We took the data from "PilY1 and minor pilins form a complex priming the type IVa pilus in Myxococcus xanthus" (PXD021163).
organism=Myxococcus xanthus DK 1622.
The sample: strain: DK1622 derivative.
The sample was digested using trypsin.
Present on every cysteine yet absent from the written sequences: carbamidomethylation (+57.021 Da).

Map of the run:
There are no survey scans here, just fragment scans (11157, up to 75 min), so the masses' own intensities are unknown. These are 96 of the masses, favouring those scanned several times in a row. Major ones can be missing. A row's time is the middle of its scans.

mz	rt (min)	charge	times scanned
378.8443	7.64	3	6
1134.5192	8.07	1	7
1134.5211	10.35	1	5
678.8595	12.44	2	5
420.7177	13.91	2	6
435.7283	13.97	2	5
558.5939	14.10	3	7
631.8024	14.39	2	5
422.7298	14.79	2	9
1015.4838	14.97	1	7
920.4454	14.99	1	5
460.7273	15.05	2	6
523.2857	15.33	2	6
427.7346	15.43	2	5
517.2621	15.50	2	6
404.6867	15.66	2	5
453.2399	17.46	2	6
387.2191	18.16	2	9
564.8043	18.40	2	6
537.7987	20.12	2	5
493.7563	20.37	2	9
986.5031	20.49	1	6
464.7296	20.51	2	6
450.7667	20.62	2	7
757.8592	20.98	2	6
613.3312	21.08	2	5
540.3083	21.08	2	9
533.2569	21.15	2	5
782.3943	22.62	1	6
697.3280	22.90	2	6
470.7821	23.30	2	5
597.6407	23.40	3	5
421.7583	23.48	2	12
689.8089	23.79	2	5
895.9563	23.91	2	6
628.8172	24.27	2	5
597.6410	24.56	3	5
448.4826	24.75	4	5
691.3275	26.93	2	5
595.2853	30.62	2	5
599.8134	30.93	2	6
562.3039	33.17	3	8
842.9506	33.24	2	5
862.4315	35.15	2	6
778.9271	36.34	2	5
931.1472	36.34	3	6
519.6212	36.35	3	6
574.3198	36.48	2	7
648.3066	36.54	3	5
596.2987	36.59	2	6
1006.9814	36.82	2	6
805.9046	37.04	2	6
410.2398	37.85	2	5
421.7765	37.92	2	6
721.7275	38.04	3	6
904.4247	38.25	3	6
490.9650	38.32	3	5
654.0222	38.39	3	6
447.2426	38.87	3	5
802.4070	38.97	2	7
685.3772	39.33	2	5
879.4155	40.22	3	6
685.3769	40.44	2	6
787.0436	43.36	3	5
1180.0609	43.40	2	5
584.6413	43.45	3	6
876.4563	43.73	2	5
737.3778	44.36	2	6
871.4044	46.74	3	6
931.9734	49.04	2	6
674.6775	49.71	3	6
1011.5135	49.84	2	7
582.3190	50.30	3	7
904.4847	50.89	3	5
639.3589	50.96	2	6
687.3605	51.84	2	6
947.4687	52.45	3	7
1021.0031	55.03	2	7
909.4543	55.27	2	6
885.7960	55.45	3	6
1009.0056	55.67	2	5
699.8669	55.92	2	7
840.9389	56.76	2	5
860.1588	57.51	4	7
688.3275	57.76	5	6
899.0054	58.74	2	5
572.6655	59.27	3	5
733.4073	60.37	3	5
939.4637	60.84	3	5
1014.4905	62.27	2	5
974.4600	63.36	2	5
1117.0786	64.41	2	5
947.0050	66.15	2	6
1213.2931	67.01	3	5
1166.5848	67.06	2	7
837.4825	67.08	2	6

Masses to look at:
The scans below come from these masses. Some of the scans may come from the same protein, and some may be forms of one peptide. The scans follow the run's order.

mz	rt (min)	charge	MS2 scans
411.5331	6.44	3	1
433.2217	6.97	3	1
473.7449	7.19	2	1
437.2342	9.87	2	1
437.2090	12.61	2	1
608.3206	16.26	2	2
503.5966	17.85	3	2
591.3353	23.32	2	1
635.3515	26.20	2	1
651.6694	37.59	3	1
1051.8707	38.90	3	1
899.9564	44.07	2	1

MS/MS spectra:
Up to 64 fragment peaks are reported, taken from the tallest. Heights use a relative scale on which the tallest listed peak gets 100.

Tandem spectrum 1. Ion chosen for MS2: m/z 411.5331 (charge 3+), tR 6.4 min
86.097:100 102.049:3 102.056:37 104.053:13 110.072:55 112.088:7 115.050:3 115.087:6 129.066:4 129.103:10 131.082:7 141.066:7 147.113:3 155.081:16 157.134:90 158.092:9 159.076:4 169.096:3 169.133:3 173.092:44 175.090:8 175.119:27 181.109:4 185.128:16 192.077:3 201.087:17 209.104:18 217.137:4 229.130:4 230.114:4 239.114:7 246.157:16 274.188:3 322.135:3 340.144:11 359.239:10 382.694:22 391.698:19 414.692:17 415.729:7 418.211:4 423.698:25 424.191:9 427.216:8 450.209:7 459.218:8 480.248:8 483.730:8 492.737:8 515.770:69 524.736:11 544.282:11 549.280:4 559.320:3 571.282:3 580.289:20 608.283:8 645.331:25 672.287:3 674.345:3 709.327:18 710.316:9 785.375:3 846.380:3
Peptide call: ALMAHTQM[Oxidation]SAR, 99%
Protein: ATP-dependent protease subunit HslV (hslV, Q1D802)
Identified fragments:
175.119	y1
246.157	y2
608.283	y5
709.327	y6
846.380	y7
423.698	y7++
459.218	y8++
524.736	y9++
185.128	b2
158.092	y1-NH3
229.130	y2-NH3
544.282	y5-CH4SO
645.331	y6-CH4SO
391.698	y7-CH4SO++
414.692	y7-H2O++
427.216	y8-CH4SO++
450.209	y8-H2O++
492.737	y9-CH4SO++
157.134	a2
131.082	SA-CO internal
141.066	SA-H2O internal
159.076	SA internal
181.109	AH-CO internal
209.104	AH internal
230.114	TQ internal
239.114	HT internal
340.144	MAH internal
86.097	immonium L/I
104.053	immonium M
110.072	immonium H
112.088	immonium R-NH3

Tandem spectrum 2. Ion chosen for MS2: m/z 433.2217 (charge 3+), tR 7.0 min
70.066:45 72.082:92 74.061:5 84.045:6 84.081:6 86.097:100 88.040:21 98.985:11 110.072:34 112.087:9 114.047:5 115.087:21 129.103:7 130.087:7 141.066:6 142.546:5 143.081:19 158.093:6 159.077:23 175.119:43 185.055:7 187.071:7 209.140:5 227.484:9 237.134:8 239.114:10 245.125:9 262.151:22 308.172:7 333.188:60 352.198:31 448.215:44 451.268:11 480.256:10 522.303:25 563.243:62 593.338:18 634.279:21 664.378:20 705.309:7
Peptide call: ITHVAAAADDASR, 99%
Protein: Efflux transporter, RND family, MFP subunit (MXAN_3904, Q1D5I9)
Identified fragments:
175.119	y1
262.151	y2
333.188	y3
448.215	y4
563.243	y5
634.279	y6
705.309	y7
352.198	b3
451.268	b4
522.303	b5
593.338	b6
664.378	b7
158.093	y1-NH3
245.125	y2-NH3
115.087	AA-CO internal
141.066	AS-H2O internal
143.081	AA internal
159.077	AS internal
187.071	AD internal
209.140	HV-CO internal
237.134	HV internal
239.114	TH internal
308.172	HVA internal
72.082	immonium V
74.061	immonium T
86.097	immonium L/I
88.040	immonium D
110.072	immonium H
112.087	immonium R-NH3

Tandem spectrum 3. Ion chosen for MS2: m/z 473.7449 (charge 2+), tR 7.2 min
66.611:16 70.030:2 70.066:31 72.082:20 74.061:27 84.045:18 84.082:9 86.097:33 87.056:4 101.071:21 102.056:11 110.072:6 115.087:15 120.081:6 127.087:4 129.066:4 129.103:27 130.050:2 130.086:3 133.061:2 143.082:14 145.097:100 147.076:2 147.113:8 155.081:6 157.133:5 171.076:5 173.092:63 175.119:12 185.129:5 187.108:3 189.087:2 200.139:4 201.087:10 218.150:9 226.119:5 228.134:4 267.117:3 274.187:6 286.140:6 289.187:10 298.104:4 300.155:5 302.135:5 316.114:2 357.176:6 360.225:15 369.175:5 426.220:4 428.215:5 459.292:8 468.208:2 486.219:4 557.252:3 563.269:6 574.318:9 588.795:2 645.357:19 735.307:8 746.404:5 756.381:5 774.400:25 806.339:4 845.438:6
Peptide call: TAEADVAAAK, 99%
Protein: Efflux transporter, RND family, MFP subunit (MXAN_3904, Q1D5I9)
Identified fragments:
147.113	y1
218.150	y2
289.187	y3
360.225	y4
459.292	y5
574.318	y6
645.357	y7
774.400	y8
845.438	y9
173.092	b2
302.135	b3
129.103	y1-H2O
130.086	y1-NH3
200.139	y2-H2O
155.081	b2-H2O
74.061	a1
145.097	a2
115.087	AA-CO internal
143.082	AA internal
201.087	AE internal
286.140	ADV internal
298.104	EAD-H2O internal
316.114	EAD internal
357.176	ADVA internal
72.082	immonium V
84.045	immonium E-H2O
84.082	immonium K-NH3
102.056	immonium E

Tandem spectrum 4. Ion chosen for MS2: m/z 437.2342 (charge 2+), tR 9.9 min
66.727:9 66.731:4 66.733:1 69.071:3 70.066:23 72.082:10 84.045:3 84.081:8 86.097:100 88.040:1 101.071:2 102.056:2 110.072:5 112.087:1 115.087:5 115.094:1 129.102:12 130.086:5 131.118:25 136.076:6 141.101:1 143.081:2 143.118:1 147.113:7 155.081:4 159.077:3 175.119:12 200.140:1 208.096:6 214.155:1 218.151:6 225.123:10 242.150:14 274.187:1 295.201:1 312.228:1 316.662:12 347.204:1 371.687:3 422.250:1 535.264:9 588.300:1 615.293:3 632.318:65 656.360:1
Peptide call: IQPGMTAR, 90%
Protein: Efflux transporter, RND family, MFP subunit (MXAN_3904, Q1D5I9)
Identified fragments:
175.119	y1
347.204	y3
535.264	y5
632.318	y6
316.662	y6++
242.150	b2
615.293	y6-NH3
371.687	y7-H2O++
225.123	b2-NH3
214.155	a2
155.081	PG internal
70.066	immonium P
84.045	immonium Q-NH3
86.097	immonium L/I
101.071	immonium Q
112.087	immonium R-NH3

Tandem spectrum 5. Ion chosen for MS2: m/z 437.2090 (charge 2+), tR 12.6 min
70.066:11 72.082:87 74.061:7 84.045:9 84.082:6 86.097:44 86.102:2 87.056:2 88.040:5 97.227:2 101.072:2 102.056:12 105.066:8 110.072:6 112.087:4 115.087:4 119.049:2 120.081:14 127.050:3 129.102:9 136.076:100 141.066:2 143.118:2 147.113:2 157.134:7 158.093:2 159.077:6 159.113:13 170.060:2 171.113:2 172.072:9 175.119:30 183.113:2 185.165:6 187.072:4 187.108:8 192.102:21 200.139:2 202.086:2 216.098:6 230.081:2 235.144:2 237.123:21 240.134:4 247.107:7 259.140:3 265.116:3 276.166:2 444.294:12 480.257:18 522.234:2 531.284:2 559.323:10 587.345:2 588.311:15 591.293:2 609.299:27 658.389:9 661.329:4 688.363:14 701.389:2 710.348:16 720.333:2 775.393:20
Peptide call: YTEGFTR, 99%
Protein: Guanidinium exporter (MXAN_3665, Q1D671)
Identified fragments:
175.119	y1
276.166	y2
480.257	y4
609.299	y5
710.348	y6
265.116	b2
158.093	y1-NH3
259.140	y2-NH3
591.293	y5-H2O
247.107	b2-H2O
237.123	a2
74.061	immonium T
84.045	immonium E-H2O
102.056	immonium E
112.087	immonium R-NH3
120.081	immonium F
136.076	immonium Y
Probably mixed in: VSEDGIVR, charge 2, m/z 437.73; its peaks: b2 187.108, y4 444.294, y5 559.323, y6 688.363, y7 775.393

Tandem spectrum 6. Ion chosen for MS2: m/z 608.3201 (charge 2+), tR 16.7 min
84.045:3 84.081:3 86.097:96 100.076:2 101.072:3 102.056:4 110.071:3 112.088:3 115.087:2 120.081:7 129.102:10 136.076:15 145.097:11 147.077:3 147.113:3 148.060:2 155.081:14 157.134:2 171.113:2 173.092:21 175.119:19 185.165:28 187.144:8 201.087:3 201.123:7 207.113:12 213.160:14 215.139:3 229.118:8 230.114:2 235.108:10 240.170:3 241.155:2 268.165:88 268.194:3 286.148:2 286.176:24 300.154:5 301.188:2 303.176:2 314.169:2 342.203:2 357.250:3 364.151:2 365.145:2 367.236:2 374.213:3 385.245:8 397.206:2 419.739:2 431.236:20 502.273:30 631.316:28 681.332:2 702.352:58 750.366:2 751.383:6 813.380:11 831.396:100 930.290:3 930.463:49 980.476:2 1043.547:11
Peptide call: ATLVEAEAGAQR, 99%
Protein: Efflux transporter, RND family, MFP subunit (MXAN_3904, Q1D5I9)
Identified fragments:
175.119	y1
303.176	y2
374.213	y3
431.236	y4
502.273	y5
631.316	y6
702.352	y7
831.396	y8
930.463	y9
1043.547	y10
173.092	b2
286.176	b3
385.245	b4
286.148	y2-NH3
813.380	y8-H2O
155.081	b2-H2O
268.165	b3-H2O
367.236	b4-H2O
145.097	a2
357.250	a4
185.165	LV-CO internal
187.144	TL-CO internal
201.087	EA internal
201.123	VE-CO internal
213.160	LV internal
215.139	TL internal
229.118	VE internal
300.154	VEA internal
342.203	LVE internal
84.045	immonium E-H2O
86.097	immonium L/I
101.072	immonium Q
102.056	immonium E
112.088	immonium R-NH3

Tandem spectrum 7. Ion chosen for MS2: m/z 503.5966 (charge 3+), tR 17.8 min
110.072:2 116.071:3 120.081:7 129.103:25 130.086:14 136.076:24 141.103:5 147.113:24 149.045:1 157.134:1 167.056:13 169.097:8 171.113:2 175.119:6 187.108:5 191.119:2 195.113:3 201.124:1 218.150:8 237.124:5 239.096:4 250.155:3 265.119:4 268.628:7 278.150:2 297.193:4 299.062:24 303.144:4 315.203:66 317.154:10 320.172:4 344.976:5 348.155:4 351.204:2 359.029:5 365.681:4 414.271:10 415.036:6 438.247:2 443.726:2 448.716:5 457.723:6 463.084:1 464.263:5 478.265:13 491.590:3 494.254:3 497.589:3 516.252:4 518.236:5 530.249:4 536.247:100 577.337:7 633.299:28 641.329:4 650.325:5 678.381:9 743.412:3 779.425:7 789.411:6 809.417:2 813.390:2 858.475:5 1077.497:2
Peptide call: YRTDPPTTYVPAK, 99%
Protein: Uncharacterized protein (MXAN_2595, Q1D959)
Identified fragments:
147.113	y1
218.150	y2
315.203	y3
414.271	y4
577.337	y5
678.381	y6
779.425	y7
320.172	b2
536.247	b4
268.628	b4++
633.299	b5
317.154	b5++
365.681	b6++
129.103	y1-H2O
130.086	y1-NH3
201.124	y2-NH3
297.193	y3-H2O
858.475	y8-H2O
478.265	y9-H2O++
303.144	b2-NH3
518.236	b4-H2O
813.390	b7-H2O
457.723	b8-H2O++
1077.497	b9-H2O
497.589	prec-H2O+++
141.103	PA-CO internal
169.097	PA internal
195.113	PP internal
237.124	TY-CO internal
265.119	TY internal
136.076	immonium Y

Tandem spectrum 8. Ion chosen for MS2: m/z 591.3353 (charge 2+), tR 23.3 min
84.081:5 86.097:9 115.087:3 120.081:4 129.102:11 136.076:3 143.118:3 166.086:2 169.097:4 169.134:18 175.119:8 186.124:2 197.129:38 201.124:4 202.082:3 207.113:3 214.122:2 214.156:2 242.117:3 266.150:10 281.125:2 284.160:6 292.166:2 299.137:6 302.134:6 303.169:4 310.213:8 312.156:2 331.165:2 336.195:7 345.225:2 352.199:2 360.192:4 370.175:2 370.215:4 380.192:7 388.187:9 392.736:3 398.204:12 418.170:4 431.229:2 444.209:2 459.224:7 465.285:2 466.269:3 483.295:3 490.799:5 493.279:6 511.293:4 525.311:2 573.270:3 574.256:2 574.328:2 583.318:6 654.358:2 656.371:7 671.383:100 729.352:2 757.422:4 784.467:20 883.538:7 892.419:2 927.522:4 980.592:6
Peptide call: GGSPVIPQTAVR, 99%
Protein: Efflux transporter, RND family, MFP subunit (MXAN_3904, Q1D5I9)
Identified fragments:
175.119	y1
345.225	y3
574.328	y5
671.383	y6
336.195	y6++
784.467	y7
392.736	y7++
883.538	y8
980.592	y9
490.799	y9++
202.082	b3
299.137	b4
398.204	b5
511.293	b6
654.358	y6-NH3
525.311	y10-H2O++
281.125	b4-H2O
380.192	b5-H2O
493.279	b6-H2O
483.295	a6
169.134	PV-CO internal
197.129	PV internal
266.150	SPV-H2O internal
284.160	SPV internal
310.213	PVI internal
86.097	immonium L/I

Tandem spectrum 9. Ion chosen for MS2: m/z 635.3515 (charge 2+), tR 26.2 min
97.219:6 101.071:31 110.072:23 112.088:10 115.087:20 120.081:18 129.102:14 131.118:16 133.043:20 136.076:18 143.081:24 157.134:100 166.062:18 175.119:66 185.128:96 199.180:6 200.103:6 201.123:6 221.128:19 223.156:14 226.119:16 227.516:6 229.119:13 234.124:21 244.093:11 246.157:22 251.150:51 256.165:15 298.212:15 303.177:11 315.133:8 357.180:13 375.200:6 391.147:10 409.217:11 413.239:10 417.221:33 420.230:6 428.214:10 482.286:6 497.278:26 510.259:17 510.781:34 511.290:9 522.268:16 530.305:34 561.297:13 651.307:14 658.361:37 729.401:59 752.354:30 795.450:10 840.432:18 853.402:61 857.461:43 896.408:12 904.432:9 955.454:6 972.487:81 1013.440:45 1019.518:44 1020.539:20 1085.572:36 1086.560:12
Peptide call: ALLDQAQLNQR, 99%
Protein: Efflux transporter, RND family, MFP subunit (MXAN_3904, Q1D5I9)
Identified fragments:
175.119	y1
303.177	y2
417.221	y3
530.305	y4
658.361	y5
729.401	y6
857.461	y7
972.487	y8
1085.572	y9
185.128	b2
298.212	b3
413.239	b4
840.432	y7-NH3
955.454	y8-NH3
157.134	a2
200.103	QA internal
201.123	LD-CO internal
229.119	LD internal
244.093	DQ internal
428.214	LDQA internal
101.071	immonium Q
112.088	immonium R-NH3
Probably mixed in: AALCTTEFEAR, charge 2, m/z 634.80; its peaks: b2 143.081, y2 246.157, b3 256.165, y3 375.200, y4 522.268, y5 651.307, y6 752.354, y7 853.402, y8 1013.440

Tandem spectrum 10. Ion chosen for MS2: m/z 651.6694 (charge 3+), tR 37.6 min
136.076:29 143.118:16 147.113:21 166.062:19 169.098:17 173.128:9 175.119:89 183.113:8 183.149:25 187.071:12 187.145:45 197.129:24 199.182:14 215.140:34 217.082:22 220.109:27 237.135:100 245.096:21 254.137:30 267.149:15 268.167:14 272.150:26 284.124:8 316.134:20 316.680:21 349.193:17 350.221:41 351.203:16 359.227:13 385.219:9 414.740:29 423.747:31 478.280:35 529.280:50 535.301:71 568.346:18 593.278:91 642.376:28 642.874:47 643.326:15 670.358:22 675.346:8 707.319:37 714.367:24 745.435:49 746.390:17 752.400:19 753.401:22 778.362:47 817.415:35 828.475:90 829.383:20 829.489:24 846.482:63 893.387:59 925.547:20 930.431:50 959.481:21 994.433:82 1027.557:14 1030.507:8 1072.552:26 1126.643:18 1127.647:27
Peptide call: VHIQGPLTLTDANPM[Oxidation]AMK, 85%; VHIQGPLTLTDANPMAM[Oxidation]K, 15%
The doubt is over which residue is modified.
Protein: Uncharacterized protein (MXAN_2595, Q1D959)
Identified fragments (top candidate):
147.113	y1
349.193	y3
593.278	y5
707.319	y6
778.362	y7
893.387	y8
994.433	y9
237.135	b2
350.221	b3
478.280	b4
535.301	b5
316.680	b6++
745.435	b7
846.482	b8
423.747	b8++
529.280	y5-CH4SO
643.326	y6-CH4SO
714.367	y7-CH4SO
930.431	y9-CH4SO
828.475	b8-H2O
414.740	b8-H2O++
187.071	DA internal
187.145	LT-CO internal
197.129	LT-H2O internal
215.140	LT internal
217.082	TD internal
245.096	PM[Oxidation] internal
268.167	GPL internal
316.134	PM[Oxidation]A internal

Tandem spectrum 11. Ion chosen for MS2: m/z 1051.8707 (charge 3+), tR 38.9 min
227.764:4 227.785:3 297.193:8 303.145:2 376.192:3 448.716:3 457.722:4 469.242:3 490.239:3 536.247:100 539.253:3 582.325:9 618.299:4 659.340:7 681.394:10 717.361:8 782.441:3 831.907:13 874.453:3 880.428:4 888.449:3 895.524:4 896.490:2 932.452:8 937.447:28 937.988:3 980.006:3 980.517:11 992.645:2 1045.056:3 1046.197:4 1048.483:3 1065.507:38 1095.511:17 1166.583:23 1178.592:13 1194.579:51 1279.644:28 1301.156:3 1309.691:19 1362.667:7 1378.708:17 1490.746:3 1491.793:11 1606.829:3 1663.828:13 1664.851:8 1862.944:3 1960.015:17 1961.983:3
Compared with scan 7, the neutral mass is about 1644.82 Da heavier. The peaks in common include scan 7's b4. Shifted by that mass: scan 7's y2 to 1862.944 (y17 here), y3 to 1960.015 (y18 here).
Peptide call: YRTDPPTTYVPAKGDIVTIQGYVQNNSR, 99%
Protein: Uncharacterized protein (MXAN_2595, Q1D959)
Identified fragments:
376.192	y3
490.239	y4
618.299	y5
717.361	y6
880.428	y7
937.447	y8
1065.507	y9
1178.592	y10
1279.644	y11
1378.708	y12
1491.793	y13
1606.829	y14
1663.828	y15
1862.944	y17
1960.015	y18
980.517	y18++
1309.691	y24++
536.247	b4
932.452	b8
1095.511	b9
1194.579	b10
1362.667	b12
1490.746	b13
831.907	b15++
888.449	b16++
937.988	b17++
1045.056	b19++
1048.483	y9-NH3
1301.156	y24-NH3++
303.145	b2-NH3
457.722	b8-H2O++
539.253	b9-H2O++
980.006	b18-NH3++
1166.583	a10
1046.197	prec-NH3+++
297.193	PAK internal
469.242	PAKGD internal
582.325	PAKGDI internal
659.340	PPTTYV internal

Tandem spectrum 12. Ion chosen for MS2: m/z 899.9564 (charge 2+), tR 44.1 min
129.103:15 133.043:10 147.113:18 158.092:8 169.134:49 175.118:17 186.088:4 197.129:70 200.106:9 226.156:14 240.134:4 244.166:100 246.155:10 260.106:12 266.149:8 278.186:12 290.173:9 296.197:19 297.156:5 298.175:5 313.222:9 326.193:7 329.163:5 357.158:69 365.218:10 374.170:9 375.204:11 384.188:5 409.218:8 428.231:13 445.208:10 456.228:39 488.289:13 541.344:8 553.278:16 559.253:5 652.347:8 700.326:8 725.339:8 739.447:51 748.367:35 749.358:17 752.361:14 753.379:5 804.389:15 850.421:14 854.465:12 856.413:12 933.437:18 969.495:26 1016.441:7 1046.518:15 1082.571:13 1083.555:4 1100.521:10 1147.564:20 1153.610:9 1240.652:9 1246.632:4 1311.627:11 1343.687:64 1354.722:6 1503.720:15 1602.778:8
Peptide call: VPVCPVTIEGSGDLMPK, 99%
Protein: 1-acyl-sn-glycerol-3-phosphate acyltransferase (MXAN_3330, Q1D744)
Identified fragments:
147.113	y1
244.166	y2
375.204	y3
488.289	y4
804.389	y8
933.437	y9
1046.518	y10
1147.564	y11
1246.632	y12
1343.687	y13
1503.720	y14
752.361	y14++
1602.778	y15
850.421	y16++
197.129	b2
296.197	b3
456.228	b4
553.278	b5
652.347	b6
1311.627	b13
129.103	y1-H2O
226.156	y2-H2O
278.186	b3-H2O
169.134	a2
428.231	a4
260.106	VC internal
298.175	PVT internal
357.158	PVC internal
133.043	immonium C(cam)

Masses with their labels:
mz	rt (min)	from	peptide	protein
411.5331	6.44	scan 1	ALMAHTQM[Oxidation]SAR	hslV
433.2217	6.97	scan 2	ITHVAAAADDASR	Efflux transporter, RND family, MFP subunit (Q1D5I9)
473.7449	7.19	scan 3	TAEADVAAAK	Efflux transporter, RND family, MFP subunit (Q1D5I9)
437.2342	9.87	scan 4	IQPGMTAR	Efflux transporter, RND family, MFP subunit (Q1D5I9)
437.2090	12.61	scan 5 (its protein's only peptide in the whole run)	YTEGFTR	Guanidinium exporter (Q1D671) (rests on one peptide)
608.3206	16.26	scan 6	ATLVEAEAGAQR	Efflux transporter, RND family, MFP subunit (Q1D5I9)
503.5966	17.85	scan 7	YRTDPPTTYVPAK	Uncharacterized protein (Q1D959)
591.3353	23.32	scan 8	GGSPVIPQTAVR	Efflux transporter, RND family, MFP subunit (Q1D5I9)
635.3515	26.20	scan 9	ALLDQAQLNQR	Efflux transporter, RND family, MFP subunit (Q1D5I9)
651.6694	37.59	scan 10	VHIQGPLTLTDANPM[Oxidation]AMK (site uncertain)	Uncharacterized protein (Q1D959)
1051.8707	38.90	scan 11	YRTDPPTTYVPAKGDIVTIQGYVQNNSR	Uncharacterized protein (Q1D959)
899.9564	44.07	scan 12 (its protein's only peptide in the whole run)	VPVCPVTIEGSGDLMPK	1-acyl-sn-glycerol-3-phosphate acyltransferase (Q1D744) (rests on one peptide)

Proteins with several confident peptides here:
- Scans 2, 3, 4, 6, 8 and 9: 6 peptides of Efflux transporter, RND family, MFP subunit (MXAN_3904, Q1D5I9). These scans cover residues 122-133, 159-179, 231-238, 253-265 and 297-308 of its 395 residues.
- Scans 7, 10 and 11: 3 peptides of Uncharacterized protein (MXAN_2595, Q1D959). These scans cover residues 132-159 and 226-243 of its 370 residues.